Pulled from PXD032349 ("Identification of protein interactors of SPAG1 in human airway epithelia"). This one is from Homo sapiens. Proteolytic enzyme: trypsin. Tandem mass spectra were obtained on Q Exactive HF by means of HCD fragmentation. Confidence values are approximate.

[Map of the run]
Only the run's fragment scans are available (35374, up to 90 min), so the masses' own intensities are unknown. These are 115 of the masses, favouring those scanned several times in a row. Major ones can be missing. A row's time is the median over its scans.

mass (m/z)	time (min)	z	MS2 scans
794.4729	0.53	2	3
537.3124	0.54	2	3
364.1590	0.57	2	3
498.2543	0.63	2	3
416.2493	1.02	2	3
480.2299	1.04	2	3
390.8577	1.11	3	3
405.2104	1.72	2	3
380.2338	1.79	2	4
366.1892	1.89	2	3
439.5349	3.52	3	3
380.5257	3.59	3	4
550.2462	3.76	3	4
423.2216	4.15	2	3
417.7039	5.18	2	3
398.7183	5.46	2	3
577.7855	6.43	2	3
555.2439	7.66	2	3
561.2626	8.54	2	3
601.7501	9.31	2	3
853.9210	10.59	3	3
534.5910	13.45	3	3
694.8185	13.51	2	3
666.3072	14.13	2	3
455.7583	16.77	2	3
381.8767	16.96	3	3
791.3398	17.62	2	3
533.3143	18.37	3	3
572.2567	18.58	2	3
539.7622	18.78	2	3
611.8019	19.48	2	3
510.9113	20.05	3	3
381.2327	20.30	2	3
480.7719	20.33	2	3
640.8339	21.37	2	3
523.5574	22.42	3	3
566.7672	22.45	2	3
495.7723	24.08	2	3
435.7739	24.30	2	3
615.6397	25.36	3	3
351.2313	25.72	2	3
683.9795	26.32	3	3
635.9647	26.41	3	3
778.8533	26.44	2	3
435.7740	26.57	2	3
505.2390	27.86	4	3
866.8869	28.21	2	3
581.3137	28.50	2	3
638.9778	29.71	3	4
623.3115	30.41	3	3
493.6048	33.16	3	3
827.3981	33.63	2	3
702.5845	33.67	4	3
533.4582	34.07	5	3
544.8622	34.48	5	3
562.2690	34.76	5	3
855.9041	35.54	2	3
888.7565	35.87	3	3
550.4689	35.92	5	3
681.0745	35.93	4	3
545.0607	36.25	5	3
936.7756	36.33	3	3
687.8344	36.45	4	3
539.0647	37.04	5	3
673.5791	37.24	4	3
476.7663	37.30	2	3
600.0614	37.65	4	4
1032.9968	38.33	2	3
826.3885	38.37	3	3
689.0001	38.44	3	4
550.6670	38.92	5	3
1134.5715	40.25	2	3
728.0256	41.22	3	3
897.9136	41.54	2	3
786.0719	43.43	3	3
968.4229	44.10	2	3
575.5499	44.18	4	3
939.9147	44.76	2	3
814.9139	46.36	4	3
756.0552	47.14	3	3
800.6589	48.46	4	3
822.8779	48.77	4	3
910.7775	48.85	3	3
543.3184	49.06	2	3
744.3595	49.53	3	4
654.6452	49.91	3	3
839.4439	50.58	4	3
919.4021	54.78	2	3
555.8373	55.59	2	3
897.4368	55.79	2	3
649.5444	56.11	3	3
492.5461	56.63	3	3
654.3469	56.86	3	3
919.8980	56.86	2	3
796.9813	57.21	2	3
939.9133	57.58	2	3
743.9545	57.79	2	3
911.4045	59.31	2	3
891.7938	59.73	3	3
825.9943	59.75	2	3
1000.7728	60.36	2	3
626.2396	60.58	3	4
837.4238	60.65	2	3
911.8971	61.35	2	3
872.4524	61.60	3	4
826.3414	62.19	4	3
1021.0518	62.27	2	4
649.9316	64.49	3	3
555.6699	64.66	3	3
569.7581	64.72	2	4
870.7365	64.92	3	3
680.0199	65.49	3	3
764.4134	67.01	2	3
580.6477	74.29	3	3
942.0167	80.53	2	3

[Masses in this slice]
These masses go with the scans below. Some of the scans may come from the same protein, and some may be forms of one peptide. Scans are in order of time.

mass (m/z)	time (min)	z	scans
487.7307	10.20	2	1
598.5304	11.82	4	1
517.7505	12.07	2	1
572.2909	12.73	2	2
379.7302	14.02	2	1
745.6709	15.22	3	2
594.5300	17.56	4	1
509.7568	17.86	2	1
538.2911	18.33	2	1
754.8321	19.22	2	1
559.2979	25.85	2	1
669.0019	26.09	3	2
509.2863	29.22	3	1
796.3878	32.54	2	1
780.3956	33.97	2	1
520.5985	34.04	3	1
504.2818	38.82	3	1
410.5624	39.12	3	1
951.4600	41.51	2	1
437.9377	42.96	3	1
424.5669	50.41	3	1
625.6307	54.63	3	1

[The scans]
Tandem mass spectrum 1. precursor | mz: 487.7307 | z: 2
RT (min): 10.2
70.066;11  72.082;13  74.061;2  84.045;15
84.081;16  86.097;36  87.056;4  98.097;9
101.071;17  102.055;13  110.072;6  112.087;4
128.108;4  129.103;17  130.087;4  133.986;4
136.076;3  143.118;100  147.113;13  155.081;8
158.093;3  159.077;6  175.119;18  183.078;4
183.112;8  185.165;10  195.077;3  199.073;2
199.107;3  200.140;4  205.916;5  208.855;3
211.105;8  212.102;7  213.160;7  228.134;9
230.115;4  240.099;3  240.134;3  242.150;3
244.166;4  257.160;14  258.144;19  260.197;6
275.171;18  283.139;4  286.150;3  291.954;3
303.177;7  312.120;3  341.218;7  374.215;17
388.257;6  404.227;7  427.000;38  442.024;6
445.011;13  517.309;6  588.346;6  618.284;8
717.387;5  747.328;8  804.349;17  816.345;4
Top hit: [+57.0215]-LGEEDAGAR, 90%
From: Myosin-14 (MYH14, Q7Z406)
Fragment assignments:
- imm. E-18, 84.045
- imm. L/I, 86.097
- imm. E, 102.055
- imm. R-17, 112.087
- a1, 143.118
- y1-17, 158.093
- y1, 175.119
- a2, 200.140
- b2, 228.134
- y3-17, 286.150
- y3, 303.177
- y4, 374.215
- y6, 618.284
- y7, 747.328
- y8, 804.349

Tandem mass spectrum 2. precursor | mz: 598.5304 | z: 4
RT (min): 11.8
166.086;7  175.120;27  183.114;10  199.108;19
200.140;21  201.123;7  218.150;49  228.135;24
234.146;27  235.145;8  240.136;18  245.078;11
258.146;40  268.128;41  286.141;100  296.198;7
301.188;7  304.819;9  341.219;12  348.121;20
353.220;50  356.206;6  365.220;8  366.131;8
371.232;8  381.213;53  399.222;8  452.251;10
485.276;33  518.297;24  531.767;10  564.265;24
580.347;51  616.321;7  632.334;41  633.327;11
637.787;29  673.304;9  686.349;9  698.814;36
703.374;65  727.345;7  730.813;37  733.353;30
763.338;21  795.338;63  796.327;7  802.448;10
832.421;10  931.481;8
Top hit: RQAQQDRDEM[+15.9949]ADEVANGNLSK, 99%
From: Myosin-14 (MYH14, Q7Z406)
Fragment assignments:
- y2, 234.146
- internal EM[+15.9949]A, 348.121
- b3, 356.206
- y5, 518.297
- b9^2, 564.265
- y6, 632.334
- b10^2, 637.787
- b11^2, 673.304
- y7-17, 686.349
- y7, 703.374
- b6, 727.345
- b12^2, 730.813
- b13^2, 795.338
- y8, 802.448
- y9, 931.481

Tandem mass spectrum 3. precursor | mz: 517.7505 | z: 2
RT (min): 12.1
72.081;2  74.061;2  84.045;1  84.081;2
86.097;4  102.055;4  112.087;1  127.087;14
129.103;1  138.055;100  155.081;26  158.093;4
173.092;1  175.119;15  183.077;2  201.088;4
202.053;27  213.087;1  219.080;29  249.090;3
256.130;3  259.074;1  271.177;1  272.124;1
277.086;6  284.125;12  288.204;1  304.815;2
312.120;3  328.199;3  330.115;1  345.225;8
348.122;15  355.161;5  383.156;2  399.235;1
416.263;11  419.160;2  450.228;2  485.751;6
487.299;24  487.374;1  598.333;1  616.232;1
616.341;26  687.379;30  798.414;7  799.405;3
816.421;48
Top hit: AM[+15.9949]EAEAAGLR, 99%
From: Myosin-14 (MYH14, Q7Z406)
Fragment assignments:
- imm. E-18, 84.045
- imm. L/I, 86.097
- imm. E, 102.055
- imm. R-17, 112.087
- b2-64, 155.081
- y1-17, 158.093
- internal EA-28, 173.092
- y1, 175.119
- internal EA-18, 183.077
- internal EA, 201.088
- b2, 219.080
- internal M[+15.9949]E-28, 249.090
- internal M[+15.9949]E-18, 259.074
- y2-17, 271.177
- internal AEA, 272.124
- internal M[+15.9949]E, 277.086
- b3-64, 284.125
- y2, 288.204
- y3-17, 328.199
- b3-18, 330.115
- y3, 345.225
- b3, 348.122
- b4-64, 355.161
- y4-17, 399.235
- y4, 416.263
- b4, 419.160
- precursor-64^2, 485.751
- y5, 487.299
- y6-18, 598.333
- y6, 616.341
- y7, 687.379
- y8-18, 798.414
- y8, 816.421

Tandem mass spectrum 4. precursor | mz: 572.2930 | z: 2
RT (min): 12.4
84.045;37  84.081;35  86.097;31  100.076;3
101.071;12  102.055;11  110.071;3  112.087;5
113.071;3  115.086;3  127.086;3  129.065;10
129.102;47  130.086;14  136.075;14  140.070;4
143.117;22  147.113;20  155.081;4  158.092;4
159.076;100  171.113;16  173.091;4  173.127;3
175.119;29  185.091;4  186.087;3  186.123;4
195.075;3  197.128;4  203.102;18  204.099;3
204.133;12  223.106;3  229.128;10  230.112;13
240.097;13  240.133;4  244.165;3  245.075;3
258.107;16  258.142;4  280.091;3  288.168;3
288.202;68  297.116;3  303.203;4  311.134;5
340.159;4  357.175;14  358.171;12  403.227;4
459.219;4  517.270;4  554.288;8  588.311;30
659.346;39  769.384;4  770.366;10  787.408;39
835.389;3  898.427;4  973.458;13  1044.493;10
Top hit: VAE[+57.0215]QAANDLR, 90%
From: Myosin-14 (MYH14, Q7Z406)
Fragment assignments:
- imm. Q-17, 84.045
- imm. L/I, 86.097
- imm. Q, 101.071
- imm. R-17, 112.087
- a2, 143.117
- y1-17, 158.092
- b2, 171.113
- y1, 175.119
- y2, 288.202
- b3, 357.175
- y3, 403.227
- y4, 517.270
- y5, 588.311
- y6, 659.346
- y7-18, 769.384
- y7-17, 770.366
- y7, 787.408
- y8, 973.458
- y9, 1044.493

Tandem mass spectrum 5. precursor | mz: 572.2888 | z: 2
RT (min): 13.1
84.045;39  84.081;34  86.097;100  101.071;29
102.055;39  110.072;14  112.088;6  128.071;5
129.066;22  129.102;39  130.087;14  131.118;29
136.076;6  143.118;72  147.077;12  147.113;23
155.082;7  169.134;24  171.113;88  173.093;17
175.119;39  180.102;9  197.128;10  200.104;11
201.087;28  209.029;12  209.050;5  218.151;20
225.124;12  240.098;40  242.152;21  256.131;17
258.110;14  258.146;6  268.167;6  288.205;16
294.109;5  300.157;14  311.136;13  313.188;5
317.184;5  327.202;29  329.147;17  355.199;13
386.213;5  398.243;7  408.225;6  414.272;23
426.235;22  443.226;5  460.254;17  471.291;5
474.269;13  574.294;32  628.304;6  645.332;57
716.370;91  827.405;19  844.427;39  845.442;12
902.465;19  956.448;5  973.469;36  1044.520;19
Same precursor as scan 4. A modification may sit on another residue here, which would move the fragments between the two sites. Shared peaks include that scan's b2, y1, y2 and y8.
Top hit: VAEQAAND[+57.0215]LR, 90%
From: Myosin-14 (MYH14, Q7Z406)
Fragment assignments:
- imm. E-18, 84.045
- imm. L/I, 86.097
- imm. Q, 101.071
- imm. E, 102.055
- imm. R-17, 112.088
- a2, 143.118
- b2, 171.113
- internal AE-28, 173.093
- y1, 175.119
- internal QA, 200.104
- internal AE, 201.087
- internal EQ-18, 240.098
- internal EQ, 258.110
- y2, 288.205
- b3, 300.157
- internal AEQ-18, 311.136
- internal AEQ, 329.147
- y3-17, 443.226
- y3, 460.254
- y4, 574.294
- y5-17, 628.304
- y5, 645.332
- y6, 716.370
- y7-17, 827.405
- y7, 844.427
- y8-17, 956.448
- y8, 973.469
- y9, 1044.520

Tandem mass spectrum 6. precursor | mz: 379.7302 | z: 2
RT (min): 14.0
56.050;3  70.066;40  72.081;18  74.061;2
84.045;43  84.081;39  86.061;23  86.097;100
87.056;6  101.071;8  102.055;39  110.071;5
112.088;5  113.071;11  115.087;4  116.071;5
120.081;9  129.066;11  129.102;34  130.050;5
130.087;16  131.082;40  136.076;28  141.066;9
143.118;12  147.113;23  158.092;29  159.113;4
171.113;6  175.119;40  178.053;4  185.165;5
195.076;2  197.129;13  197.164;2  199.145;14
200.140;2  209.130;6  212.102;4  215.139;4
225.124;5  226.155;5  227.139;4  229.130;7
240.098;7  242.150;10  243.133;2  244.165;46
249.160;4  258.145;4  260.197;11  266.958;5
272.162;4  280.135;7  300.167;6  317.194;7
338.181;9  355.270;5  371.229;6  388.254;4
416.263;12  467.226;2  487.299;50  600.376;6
Top hit: [+57.0215]-TLAVAAR, 80%
From: Myosin-14 (MYH14, Q7Z406), if the peptide is right
Fragment assignments:
- imm. V, 72.081
- imm. T, 74.061
- imm. L/I, 86.097
- imm. R-17, 112.088
- a1, 131.082
- internal AV-28, 143.118
- y1-17, 158.092
- internal AV, 171.113
- y1, 175.119
- y2-17, 229.130
- internal AVA, 242.150
- a2, 244.165
- b2, 272.162
- y3-17, 300.167
- y3, 317.194
- y4, 416.263
- y5, 487.299
- y6, 600.376

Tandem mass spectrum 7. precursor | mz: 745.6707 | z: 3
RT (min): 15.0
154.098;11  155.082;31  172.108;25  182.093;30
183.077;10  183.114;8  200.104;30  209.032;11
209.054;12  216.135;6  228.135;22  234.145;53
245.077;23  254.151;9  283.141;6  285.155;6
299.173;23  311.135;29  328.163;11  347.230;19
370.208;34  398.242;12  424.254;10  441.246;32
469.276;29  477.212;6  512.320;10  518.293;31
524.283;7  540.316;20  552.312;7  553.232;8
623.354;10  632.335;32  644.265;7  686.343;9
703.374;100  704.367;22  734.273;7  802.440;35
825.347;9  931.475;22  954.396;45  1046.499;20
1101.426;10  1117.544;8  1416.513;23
Compared with scan 2, this peptide measures about 156.10 Da lighter. Shared peaks include that scan's y2, y5, y6, y7, y8 and y9. Shifted by that mass: that scan's b3 to 200.104 (b2 here).
Top hit: QAQQDRDEM[+15.9949]ADEVANGNLSK, 99%
From: Myosin-14 (MYH14, Q7Z406)
Fragment assignments:
- a2, 172.108
- b2-18, 182.093
- b2-17, 183.077
- b2, 200.104
- y2-18, 216.135
- internal NL, 228.135
- y2, 234.145
- internal DE, 245.077
- internal VAN, 285.155
- b3-17, 311.135
- b3, 328.163
- y3, 347.230
- b8-18^2, 477.212
- y5, 518.293
- b5-18, 553.232
- y6, 632.335
- y7-17, 686.343
- y7, 703.374
- y8, 802.440
- b7-17, 825.347
- y9, 931.475
- b8-17, 954.396
- y10, 1046.499
- b9-17, 1101.426
- y11, 1117.544
- b12-17, 1416.513

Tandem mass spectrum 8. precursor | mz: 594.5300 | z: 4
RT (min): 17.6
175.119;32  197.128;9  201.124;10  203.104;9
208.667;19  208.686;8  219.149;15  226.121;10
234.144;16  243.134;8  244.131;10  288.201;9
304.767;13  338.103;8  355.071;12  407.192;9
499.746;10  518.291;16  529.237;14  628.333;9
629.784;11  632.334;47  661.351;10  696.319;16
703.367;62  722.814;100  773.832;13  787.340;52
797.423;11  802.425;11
Against scan 2, the neutral mass is about 16.00 Da lighter. Recurring here: that scan's y2, y5, y6 and y7. Moved by the same mass, divided by the ion's charge: scan 2's b10^2 to 629.784, b12^2 to 722.814, b13^2 to 787.340.
Top hit: RQAQQDRDEMADEVANGNLSK, 90%
From: Myosin-14 (MYH14, Q7Z406)
Fragment assignments:
- internal LS, 201.124
- y2, 234.144
- b8^2, 499.746
- y5, 518.291
- b10^2, 629.784
- y6, 632.334
- y7, 703.367
- b12^2, 722.814
- b13^2, 787.340

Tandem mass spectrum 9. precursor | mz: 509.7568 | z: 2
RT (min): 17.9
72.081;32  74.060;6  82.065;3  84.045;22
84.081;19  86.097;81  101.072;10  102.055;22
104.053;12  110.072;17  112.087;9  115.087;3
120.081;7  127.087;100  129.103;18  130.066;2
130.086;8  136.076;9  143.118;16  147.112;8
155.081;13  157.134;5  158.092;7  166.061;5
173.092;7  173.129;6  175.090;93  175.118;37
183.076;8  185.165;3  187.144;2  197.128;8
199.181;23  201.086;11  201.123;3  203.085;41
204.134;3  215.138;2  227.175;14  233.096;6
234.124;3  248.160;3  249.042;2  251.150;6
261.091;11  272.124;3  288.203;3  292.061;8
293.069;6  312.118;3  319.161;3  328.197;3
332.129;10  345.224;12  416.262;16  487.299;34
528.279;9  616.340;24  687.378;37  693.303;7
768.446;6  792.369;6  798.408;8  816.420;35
Compared with scan 3, the neutral mass is about 15.99 Da lighter. The peaks in common include scan 3's y1, y2, y3, y4, y5, y6, y7 and y8. Shifted by that mass: scan 3's b3 to 332.129.
Top hit: AMEAEAAGLR, 90%
From: Myosin-14 (MYH14, Q7Z406)
Fragment assignments:
- imm. E-18, 84.045
- imm. L/I, 86.097
- imm. E, 102.055
- imm. M, 104.053
- imm. R-17, 112.087
- y1-17, 158.092
- internal EA-28, 173.092
- a2, 175.090
- y1, 175.118
- internal EA-18, 183.076
- internal EA, 201.086
- b2, 203.085
- internal ME-28, 233.096
- internal ME, 261.091
- internal AEA, 272.124
- y2, 288.203
- y3-17, 328.197
- b3, 332.129
- y3, 345.224
- y4, 416.262
- y5, 487.299
- y6, 616.340
- y7, 687.378
- y8-18, 798.408
- y8, 816.420

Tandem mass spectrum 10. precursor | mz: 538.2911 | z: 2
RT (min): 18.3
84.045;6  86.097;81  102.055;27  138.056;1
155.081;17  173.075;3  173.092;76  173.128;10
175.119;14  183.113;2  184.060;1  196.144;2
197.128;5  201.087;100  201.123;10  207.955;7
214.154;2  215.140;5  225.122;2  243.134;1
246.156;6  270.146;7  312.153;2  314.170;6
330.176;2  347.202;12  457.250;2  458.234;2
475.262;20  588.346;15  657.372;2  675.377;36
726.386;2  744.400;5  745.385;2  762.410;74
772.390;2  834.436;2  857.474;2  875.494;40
Top hit: AELSSLQTAR, 99%
From: Myosin-14 (MYH14, Q7Z406)
Fragment assignments:
- imm. E-18, 84.045
- imm. L/I, 86.097
- imm. E, 102.055
- a2, 173.092
- internal LS-28, 173.128
- y1, 175.119
- internal LS-18, 183.113
- b2, 201.087
- internal LS, 201.123
- internal EL-28, 215.140
- internal EL-18, 225.122
- internal EL, 243.134
- y2, 246.156
- b3, 314.170
- y3-17, 330.176
- y3, 347.202
- y4-18, 457.250
- y4-17, 458.234
- y4, 475.262
- y5, 588.346
- y6-18, 657.372
- y6, 675.377
- y7-18, 744.400
- y7-17, 745.385
- y7, 762.410
- y8, 875.494

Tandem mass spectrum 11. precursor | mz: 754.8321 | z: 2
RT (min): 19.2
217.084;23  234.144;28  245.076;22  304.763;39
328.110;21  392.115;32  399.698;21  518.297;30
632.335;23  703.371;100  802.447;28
Compared with scan 7, this peptide measures about 726.34 Da lighter. The peaks in common include that scan's y2, y5, y6, y7 and y8.
Top hit: DEM[+15.9949]ADEVANGNLSK, 99%
From: Myosin-14 (MYH14, Q7Z406)
Fragment assignments:
- a2, 217.084
- y2, 234.144
- b2, 245.076
- b3, 392.115
- y5, 518.297
- y6, 632.335
- y7, 703.371
- y8, 802.447

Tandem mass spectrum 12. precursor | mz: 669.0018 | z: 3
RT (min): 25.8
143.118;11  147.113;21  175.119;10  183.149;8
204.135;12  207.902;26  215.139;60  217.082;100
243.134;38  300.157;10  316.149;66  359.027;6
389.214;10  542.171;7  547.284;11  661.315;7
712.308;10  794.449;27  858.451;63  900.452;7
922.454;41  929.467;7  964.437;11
Top hit: LEGELEELKAQM[+15.9949]ASAGQGK, 90%
From: Myosin-14 (MYH14, Q7Z406)
Fragment assignments:
- y1, 147.113
- y2, 204.135
- a2, 215.139
- b2, 243.134
- b3, 300.157
- y4, 389.214
- y6, 547.284
- y10-64, 900.452

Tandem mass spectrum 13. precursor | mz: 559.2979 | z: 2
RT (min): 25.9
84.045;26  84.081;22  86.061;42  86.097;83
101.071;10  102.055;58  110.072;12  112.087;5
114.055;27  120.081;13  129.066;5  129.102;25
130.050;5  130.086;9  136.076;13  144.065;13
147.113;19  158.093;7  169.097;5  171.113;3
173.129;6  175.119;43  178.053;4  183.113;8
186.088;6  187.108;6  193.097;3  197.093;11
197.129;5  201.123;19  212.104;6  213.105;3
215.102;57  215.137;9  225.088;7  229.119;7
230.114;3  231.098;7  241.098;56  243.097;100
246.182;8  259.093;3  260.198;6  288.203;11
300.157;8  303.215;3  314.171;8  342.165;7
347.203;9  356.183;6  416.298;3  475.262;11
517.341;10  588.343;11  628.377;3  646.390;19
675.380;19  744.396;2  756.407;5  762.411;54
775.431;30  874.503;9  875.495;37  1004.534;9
Against scan 10, the neutral mass is about 42.01 Da heavier. Shared peaks include that scan's y1, y3, y4, y5, y6, y7 and y8. Shifted by that mass: that scan's b2 to 243.097, b3 to 356.183.
Top hit: [+42.0106]-AELSSLQTAR, 80%
From: Myosin-14 (MYH14, Q7Z406), if the peptide is right
Fragment assignments:
- imm. E-18, 84.045
- a1, 86.061
- imm. L/I, 86.097
- imm. Q, 101.071
- imm. E, 102.055
- imm. R-17, 112.087
- b1, 114.055
- y1-17, 158.093
- internal LS-28, 173.129
- y1, 175.119
- internal LS-18, 183.113
- internal LS, 201.123
- internal QT-18, 212.104
- a2, 215.102
- b2-18, 225.088
- internal QT, 230.114
- b2, 243.097
- y3, 347.203
- b3, 356.183
- y4, 475.262
- y5, 588.343
- y6, 675.380
- y7-18, 744.396
- y7, 762.411
- y8, 875.495
- y9, 1004.534

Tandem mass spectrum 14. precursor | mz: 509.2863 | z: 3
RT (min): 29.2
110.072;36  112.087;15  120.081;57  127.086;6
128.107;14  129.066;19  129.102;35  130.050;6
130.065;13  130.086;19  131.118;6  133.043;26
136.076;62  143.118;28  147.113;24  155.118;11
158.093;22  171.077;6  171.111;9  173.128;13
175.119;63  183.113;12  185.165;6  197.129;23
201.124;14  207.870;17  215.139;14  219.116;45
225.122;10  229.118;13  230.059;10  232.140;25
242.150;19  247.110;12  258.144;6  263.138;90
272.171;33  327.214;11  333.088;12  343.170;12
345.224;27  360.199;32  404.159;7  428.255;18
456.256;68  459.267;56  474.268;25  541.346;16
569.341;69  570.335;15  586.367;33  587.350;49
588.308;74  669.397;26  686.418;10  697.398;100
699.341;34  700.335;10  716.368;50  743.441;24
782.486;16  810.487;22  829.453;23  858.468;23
Top hit: [+57.0215]-RLELQLQEVQGR, 70%
From: Myosin-14 (MYH14, Q7Z406), if the peptide is right
Fragment assignments:
- imm. R-17, 112.087
- y1-17, 158.093
- y1, 175.119
- y2, 232.140
- b2, 327.214
- y3-17, 343.170
- y3, 360.199
- b3, 456.256
- y4, 459.267
- a4, 541.346
- b4, 569.341
- y5, 588.308
- b5, 697.398
- y6-17, 699.341
- y6, 716.368
- a6, 782.486
- b6, 810.487
- y7, 829.453

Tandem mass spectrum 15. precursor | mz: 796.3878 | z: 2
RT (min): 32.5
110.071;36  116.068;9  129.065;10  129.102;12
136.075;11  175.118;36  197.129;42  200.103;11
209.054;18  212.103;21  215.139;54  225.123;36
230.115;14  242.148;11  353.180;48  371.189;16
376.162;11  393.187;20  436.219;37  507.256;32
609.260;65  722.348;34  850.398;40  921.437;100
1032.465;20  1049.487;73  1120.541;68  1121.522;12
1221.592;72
Top hit: ELQTAQAQLSEW[+31.9898]R, 90%
From: Myosin-14 (MYH14, Q7Z406)
Fragment assignments:
- y1, 175.118
- internal AQ, 200.103
- internal QT-18, 212.103
- a2, 215.139
- b2-18, 225.123
- internal QT, 230.115
- internal LQ, 242.148
- b3-18, 353.180
- b3, 371.189
- y2-17, 376.162
- y2, 393.187
- y4, 609.260
- y5, 722.348
- y6, 850.398
- y7, 921.437
- y8-17, 1032.465
- y8, 1049.487
- y9, 1120.541
- y10, 1221.592

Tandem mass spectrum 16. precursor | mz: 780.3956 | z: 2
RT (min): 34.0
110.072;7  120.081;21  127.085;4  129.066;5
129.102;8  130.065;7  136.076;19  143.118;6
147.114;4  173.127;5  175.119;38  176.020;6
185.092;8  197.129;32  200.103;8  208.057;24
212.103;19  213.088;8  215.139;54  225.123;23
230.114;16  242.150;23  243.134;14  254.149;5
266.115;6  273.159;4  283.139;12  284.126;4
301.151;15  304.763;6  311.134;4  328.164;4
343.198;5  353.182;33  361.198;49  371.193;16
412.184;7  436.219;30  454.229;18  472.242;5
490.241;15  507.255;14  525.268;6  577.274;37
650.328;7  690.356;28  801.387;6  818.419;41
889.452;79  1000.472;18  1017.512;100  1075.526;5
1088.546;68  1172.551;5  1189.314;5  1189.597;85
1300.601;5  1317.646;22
Against scan 15, the neutral mass is about 31.98 Da lighter. Recurring here: that scan's b3 and y1. Moved by the same mass: that scan's y2 to 361.198, y4 to 577.274, y5 to 690.356, y6 to 818.419, y7 to 889.452.
Top hit: ELQTAQAQLSEWR, 99%
From: Myosin-14 (MYH14, Q7Z406)
Fragment assignments:
- y1, 175.119
- internal AQ, 200.103
- internal QT-18, 212.103
- a2, 215.139
- b2-18, 225.123
- internal QT, 230.114
- internal LQ, 242.150
- b2, 243.134
- internal QTA-18, 283.139
- internal QTA, 301.151
- internal QAQ, 328.164
- a3, 343.198
- b3-18, 353.182
- y2, 361.198
- b3, 371.193
- b4-18, 454.229
- b4, 472.242
- y3, 490.241
- b5-18, 525.268
- y4, 577.274
- y11-18^2, 650.328
- y5, 690.356
- y6-17, 801.387
- y6, 818.419
- y7, 889.452
- y8, 1017.512
- y9, 1088.546
- y10, 1189.597
- y11, 1317.646

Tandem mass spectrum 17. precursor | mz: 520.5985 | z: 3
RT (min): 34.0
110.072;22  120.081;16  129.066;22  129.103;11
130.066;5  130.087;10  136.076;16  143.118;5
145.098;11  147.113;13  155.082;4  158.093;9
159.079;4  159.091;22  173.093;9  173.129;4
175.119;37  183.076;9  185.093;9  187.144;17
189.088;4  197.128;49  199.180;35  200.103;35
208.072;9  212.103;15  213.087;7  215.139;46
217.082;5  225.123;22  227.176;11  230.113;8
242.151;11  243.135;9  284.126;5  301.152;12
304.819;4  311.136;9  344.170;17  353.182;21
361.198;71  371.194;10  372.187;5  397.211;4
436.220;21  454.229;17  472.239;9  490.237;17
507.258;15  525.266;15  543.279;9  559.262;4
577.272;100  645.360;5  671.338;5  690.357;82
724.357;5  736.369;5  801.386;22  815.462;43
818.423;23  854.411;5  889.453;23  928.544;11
Same neutral mass as scan 16, in a different charge state and at about the same time. Shared peaks include that scan's b4, y1, y2, y3, y4, y5, y6 and y7.
Top hit: ELQTAQAQLSEWR, 99%
From: Myosin-14 (MYH14, Q7Z406)
Fragment assignments:
- internal TA-28, 145.098
- internal TA-18, 155.082
- y1-17, 158.093
- imm. W, 159.091
- internal TA, 173.093
- y1, 175.119
- internal SE-28, 189.088
- internal AQ, 200.103
- internal QT-18, 212.103
- a2, 215.139
- internal SE, 217.082
- b2-18, 225.123
- internal QT, 230.113
- internal LQ, 242.151
- b2, 243.135
- internal QTA, 301.152
- y2-17, 344.170
- b3-18, 353.182
- y2, 361.198
- b3, 371.194
- internal TAQA, 372.187
- y7-18^2, 436.220
- b4-18, 454.229
- b4, 472.239
- y3, 490.237
- b5-18, 525.266
- b5, 543.279
- y4-18, 559.262
- y4, 577.272
- b6, 671.338
- y5, 690.357
- b7-18, 724.357
- y6-17, 801.386
- y6, 818.423
- y7, 889.453

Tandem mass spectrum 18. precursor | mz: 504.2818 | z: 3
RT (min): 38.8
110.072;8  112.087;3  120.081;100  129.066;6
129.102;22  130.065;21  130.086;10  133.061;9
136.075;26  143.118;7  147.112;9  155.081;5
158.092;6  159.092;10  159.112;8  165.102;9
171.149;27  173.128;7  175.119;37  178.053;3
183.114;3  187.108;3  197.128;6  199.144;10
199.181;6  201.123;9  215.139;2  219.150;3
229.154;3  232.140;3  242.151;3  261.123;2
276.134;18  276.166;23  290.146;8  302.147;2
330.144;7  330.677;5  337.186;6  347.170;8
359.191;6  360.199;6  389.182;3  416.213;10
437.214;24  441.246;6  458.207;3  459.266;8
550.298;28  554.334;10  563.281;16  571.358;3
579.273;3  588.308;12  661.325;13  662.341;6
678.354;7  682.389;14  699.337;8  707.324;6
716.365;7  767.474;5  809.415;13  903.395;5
Top hit: [+42.0106]-RLELQLQEVQGR, 85%
From: Myosin-14 (MYH14, Q7Z406)
Fragment assignments:
- imm. R-17, 112.087
- y1-17, 158.092
- y1, 175.119
- y2, 232.140
- y3, 360.199
- b3, 441.246
- y4, 459.266
- b4, 554.334
- y5, 588.308
- b5, 682.389
- y6-17, 699.337
- y6, 716.365

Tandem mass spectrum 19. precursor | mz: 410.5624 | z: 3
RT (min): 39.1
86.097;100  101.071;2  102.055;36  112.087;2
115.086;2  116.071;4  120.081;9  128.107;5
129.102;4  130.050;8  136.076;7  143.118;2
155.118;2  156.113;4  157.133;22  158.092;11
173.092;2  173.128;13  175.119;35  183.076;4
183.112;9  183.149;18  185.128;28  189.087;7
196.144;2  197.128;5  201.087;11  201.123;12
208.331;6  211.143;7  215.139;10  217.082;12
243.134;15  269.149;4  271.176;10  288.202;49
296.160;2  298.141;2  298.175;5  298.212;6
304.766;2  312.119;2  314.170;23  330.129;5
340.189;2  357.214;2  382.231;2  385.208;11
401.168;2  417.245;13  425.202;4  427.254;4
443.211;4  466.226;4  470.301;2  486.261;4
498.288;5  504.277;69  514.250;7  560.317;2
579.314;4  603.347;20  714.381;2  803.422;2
Top hit: LALEAEVSELR, 99%
From: Myosin-14 (MYH14, Q7Z406)
Fragment assignments:
- imm. L/I, 86.097
- imm. E, 102.055
- imm. R-17, 112.087
- a2, 157.133
- y1-17, 158.092
- internal EA-28, 173.092
- y1, 175.119
- internal EA-18, 183.076
- b2, 185.128
- internal SE-28, 189.087
- internal EA, 201.087
- internal LE-28, 215.139
- internal SE, 217.082
- internal LE, 243.134
- y2-17, 271.176
- y2, 288.202
- internal ALE-18, 296.160
- b3, 298.212
- internal EAE-18, 312.119
- internal ALE, 314.170
- internal EAE, 330.129
- internal ALEA, 385.208
- y3, 417.245
- b4, 427.254
- internal LEAE, 443.211
- y4-18, 486.261
- b5, 498.288
- y4, 504.277
- y5, 603.347
- y6-18, 714.381
- y7, 803.422

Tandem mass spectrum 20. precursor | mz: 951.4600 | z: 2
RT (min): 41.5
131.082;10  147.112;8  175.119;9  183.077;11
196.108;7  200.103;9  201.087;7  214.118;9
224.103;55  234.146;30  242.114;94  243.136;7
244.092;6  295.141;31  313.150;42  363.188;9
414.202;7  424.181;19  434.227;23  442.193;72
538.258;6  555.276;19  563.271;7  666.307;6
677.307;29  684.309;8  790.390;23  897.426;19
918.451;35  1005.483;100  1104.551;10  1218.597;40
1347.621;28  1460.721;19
Top hit: [+42.0106]-AQAELENVSGALNEAESK, 75%
From: Myosin-14 (MYH14, Q7Z406), if the peptide is right
Fragment assignments:
- y1, 147.112
- internal AE-18, 183.077
- internal QA, 200.103
- internal AE, 201.087
- a2, 214.118
- b2-18, 224.103
- y2, 234.146
- b2, 242.114
- internal EL, 243.136
- internal EN, 244.092
- b3-18, 295.141
- b3, 313.150
- y3, 363.188
- b4-18, 424.181
- y4, 434.227
- b4, 442.193
- b5-17, 538.258
- b5, 555.276
- y5, 563.271
- b6-18, 666.307
- y6, 677.307
- y7, 790.390
- b8, 897.426
- y9, 918.451
- y10, 1005.483
- y11, 1104.551
- y12, 1218.597
- y13, 1347.621
- y14, 1460.721

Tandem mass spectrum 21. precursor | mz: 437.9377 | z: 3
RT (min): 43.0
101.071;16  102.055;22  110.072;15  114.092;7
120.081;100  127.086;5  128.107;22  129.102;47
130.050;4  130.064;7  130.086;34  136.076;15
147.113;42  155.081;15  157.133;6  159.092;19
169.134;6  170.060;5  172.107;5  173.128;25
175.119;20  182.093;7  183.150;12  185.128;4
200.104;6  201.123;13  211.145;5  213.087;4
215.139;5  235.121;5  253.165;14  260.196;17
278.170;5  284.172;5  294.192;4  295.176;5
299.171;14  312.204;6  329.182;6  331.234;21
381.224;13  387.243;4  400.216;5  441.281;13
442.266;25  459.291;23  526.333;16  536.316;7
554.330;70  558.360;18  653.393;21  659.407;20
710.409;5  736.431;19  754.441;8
Top hit: [+42.0106]-LRLEVTVQALK, 85%
From: Myosin-14 (MYH14, Q7Z406)
Fragment assignments:
- imm. Q, 101.071
- imm. E, 102.055
- a1, 128.107
- y1-18, 129.102
- y1-17, 130.086
- y1, 147.113
- internal AL-28, 157.133
- internal QA-28, 172.107
- internal VT-28, 173.128
- internal AL, 185.128
- internal QA, 200.104
- internal VT, 201.123
- y2, 260.196
- b2-18, 294.192
- b2-17, 295.176
- internal VQA, 299.171
- b2, 312.204
- internal TVQ, 329.182
- y3, 331.234
- internal TVQA, 400.216
- y4-18, 441.281
- y4-17, 442.266
- y4, 459.291
- a4, 526.333
- b4-18, 536.316
- b4, 554.330
- y5, 558.360
- b5, 653.393
- y6, 659.407
- b6-18, 736.431
- b6, 754.441

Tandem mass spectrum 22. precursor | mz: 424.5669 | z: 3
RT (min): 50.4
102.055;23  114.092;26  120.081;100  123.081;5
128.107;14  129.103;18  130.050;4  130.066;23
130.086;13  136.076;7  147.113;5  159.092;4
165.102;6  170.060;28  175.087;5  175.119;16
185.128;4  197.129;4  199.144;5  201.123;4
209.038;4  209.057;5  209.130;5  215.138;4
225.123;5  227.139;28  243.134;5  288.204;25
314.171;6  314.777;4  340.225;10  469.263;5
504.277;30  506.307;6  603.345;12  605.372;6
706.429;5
Compared with scan 19, this peptide measures about 42.01 Da heavier. Recurring here: scan 19's y1, y2, y4 and y5. Moved by the same mass: that scan's b2 to 227.139, b3 to 340.225, b4 to 469.263.
Top hit: [+42.0106]-LALEAEVSELR, 85%
From: Myosin-14 (MYH14, Q7Z406)
Fragment assignments:
- imm. E, 102.055
- a1, 128.107
- y1, 175.119
- a2, 199.144
- y3^2, 209.130
- b2, 227.139
- y2, 288.204
- internal ALE, 314.171
- b3, 340.225
- b4, 469.263
- y4, 504.277
- y5, 603.345

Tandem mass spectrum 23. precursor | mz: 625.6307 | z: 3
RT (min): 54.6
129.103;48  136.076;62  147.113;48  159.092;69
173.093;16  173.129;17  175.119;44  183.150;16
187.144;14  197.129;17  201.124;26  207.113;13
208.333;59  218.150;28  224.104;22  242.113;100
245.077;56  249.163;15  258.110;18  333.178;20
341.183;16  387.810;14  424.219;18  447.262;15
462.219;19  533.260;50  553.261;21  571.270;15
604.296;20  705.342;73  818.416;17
Top hit: [+42.0106]-AQVTELEDELTAAEDAK, 85%
From: Myosin-14 (MYH14, Q7Z406)
Fragment assignments:
- y1-18, 129.103
- y1, 147.113
- internal TA, 173.093
- y2-17, 201.124
- y2, 218.150
- b2-18, 224.104
- b2, 242.113
- internal ED, 245.077
- y3, 333.178
- b3, 341.183
- b4-18, 424.219
- y4, 462.219
- y5, 533.260
- b5-18, 553.261
- b5, 571.270
- y6, 604.296
- y7, 705.342
- y8, 818.416

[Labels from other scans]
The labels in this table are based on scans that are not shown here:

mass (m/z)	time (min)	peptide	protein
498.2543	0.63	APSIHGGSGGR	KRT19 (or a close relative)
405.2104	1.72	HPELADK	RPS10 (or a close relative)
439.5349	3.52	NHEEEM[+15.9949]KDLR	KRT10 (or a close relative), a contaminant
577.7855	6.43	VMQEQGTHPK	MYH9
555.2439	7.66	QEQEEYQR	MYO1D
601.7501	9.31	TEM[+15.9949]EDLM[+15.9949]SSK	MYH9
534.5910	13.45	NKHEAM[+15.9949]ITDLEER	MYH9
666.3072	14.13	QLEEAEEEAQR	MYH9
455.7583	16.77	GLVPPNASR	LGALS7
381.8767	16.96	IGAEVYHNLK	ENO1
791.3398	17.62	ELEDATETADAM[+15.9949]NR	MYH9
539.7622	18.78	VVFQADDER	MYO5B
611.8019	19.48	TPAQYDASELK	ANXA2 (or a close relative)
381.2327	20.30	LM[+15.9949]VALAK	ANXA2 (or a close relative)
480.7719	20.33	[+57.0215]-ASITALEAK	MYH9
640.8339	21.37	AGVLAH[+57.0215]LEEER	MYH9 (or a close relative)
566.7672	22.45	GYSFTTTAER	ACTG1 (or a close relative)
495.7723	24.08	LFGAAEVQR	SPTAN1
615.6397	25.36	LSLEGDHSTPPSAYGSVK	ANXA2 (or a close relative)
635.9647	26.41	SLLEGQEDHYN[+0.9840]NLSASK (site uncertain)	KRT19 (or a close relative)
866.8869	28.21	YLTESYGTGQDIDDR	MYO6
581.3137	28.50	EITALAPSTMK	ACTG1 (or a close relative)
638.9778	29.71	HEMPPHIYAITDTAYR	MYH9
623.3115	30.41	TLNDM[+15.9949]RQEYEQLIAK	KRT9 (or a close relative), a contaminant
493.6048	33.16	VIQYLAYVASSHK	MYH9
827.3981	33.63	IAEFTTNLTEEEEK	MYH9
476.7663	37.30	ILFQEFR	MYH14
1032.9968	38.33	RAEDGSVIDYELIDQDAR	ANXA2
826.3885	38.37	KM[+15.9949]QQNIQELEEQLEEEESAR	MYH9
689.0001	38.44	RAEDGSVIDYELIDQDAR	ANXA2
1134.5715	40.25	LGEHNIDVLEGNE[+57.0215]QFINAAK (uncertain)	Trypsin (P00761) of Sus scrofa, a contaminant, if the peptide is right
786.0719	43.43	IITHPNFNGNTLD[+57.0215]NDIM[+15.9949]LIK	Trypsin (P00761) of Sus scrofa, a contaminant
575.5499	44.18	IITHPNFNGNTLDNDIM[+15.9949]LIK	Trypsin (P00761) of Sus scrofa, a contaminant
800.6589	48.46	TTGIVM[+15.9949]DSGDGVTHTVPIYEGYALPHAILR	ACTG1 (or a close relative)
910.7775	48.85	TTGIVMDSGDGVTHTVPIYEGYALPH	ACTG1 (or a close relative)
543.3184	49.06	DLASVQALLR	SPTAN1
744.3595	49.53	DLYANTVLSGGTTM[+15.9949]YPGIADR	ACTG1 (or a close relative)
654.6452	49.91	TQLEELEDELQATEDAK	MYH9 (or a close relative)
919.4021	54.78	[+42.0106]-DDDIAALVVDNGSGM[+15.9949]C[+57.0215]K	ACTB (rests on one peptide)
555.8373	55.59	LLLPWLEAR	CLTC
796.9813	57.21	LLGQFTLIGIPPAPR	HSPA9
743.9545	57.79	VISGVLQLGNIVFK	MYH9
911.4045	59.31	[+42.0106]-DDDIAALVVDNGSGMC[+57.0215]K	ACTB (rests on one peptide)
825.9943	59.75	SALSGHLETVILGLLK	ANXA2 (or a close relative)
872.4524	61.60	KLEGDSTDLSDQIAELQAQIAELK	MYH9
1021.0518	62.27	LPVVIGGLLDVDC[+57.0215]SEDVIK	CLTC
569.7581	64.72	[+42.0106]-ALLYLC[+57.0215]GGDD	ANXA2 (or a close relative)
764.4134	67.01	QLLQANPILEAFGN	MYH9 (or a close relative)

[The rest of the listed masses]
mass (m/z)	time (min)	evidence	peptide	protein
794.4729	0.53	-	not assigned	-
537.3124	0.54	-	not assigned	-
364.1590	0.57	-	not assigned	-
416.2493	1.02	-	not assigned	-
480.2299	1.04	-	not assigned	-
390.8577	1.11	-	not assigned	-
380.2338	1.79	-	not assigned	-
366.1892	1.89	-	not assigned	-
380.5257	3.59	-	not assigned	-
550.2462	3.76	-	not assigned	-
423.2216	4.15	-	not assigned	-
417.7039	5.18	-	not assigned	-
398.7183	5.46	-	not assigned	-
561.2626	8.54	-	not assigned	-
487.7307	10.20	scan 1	[+57.0215]-LGEEDAGAR	MYH14
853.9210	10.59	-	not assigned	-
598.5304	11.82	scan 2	RQAQQDRDEM[+15.9949]ADEVANGNLSK	MYH14
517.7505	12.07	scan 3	AM[+15.9949]EAEAAGLR	MYH14
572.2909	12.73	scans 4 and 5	VAEQAAND[+57.0215]LR	MYH14
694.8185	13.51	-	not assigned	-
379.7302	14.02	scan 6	[+57.0215]-TLAVAAR (uncertain)	MYH14, if the peptide is right
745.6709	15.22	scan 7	QAQQDRDEM[+15.9949]ADEVANGNLSK	MYH14
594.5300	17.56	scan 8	RQAQQDRDEMADEVANGNLSK	MYH14
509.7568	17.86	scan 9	AMEAEAAGLR	MYH14
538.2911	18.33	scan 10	AELSSLQTAR	MYH14
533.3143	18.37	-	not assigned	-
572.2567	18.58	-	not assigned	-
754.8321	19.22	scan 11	DEM[+15.9949]ADEVANGNLSK	MYH14
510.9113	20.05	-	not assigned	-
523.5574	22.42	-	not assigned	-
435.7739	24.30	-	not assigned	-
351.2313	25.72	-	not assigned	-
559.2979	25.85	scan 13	[+42.0106]-AELSSLQTAR (uncertain)	MYH14, if the peptide is right
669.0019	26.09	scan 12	LEGELEELKAQM[+15.9949]ASAGQGK	MYH14
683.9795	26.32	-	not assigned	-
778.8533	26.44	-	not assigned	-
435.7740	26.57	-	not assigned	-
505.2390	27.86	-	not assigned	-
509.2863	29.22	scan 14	[+57.0215]-RLELQLQEVQGR (uncertain)	MYH14, if the peptide is right
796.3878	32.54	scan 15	ELQTAQAQLSEW[+31.9898]R	MYH14
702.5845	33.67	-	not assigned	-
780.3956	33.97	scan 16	ELQTAQAQLSEWR	MYH14
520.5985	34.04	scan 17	ELQTAQAQLSEWR	MYH14
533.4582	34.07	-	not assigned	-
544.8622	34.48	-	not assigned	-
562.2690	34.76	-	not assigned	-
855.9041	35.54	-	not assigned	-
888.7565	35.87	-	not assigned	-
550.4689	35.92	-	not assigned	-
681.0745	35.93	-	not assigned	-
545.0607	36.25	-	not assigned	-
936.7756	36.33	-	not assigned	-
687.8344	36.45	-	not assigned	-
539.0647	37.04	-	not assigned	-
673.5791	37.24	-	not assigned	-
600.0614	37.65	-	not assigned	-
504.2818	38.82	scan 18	[+42.0106]-RLELQLQEVQGR	MYH14
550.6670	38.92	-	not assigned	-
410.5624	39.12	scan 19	LALEAEVSELR	MYH14
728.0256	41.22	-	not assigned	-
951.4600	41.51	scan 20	[+42.0106]-AQAELENVSGALNEAESK (uncertain)	MYH14, if the peptide is right
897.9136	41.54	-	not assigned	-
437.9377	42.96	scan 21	[+42.0106]-LRLEVTVQALK	MYH14
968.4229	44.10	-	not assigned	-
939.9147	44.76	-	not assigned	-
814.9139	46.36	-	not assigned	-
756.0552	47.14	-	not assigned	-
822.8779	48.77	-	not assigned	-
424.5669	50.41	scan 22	[+42.0106]-LALEAEVSELR	MYH14
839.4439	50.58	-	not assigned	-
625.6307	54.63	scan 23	[+42.0106]-AQVTELEDELTAAEDAK	MYH14
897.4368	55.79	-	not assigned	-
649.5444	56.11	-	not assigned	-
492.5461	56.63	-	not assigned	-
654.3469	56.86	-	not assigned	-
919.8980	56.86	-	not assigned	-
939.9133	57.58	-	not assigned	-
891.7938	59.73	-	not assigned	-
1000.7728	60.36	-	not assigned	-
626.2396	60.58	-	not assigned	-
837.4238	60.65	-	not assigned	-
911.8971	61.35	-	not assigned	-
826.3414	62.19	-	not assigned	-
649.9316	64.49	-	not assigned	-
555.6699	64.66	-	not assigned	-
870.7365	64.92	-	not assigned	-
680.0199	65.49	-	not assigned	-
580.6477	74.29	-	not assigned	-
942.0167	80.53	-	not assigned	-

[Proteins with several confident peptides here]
- Scans 1, 2, 3, 4, 5, 7, 8, 9, 10, 11, 12, 15, 16, 17, 18, 19, 21, 22 and 23: 13 peptides of Myosin-14 (MYH14, Q7Z406). These scans cover residues 1244-1264, 1273-1284, 1357-1366, 1382-1394, 1553-1590, 1639-1657, 1721-1741 and 1818-1826 of its 1995 residues. Scans 6, 13, 14 and 20 may belong here too.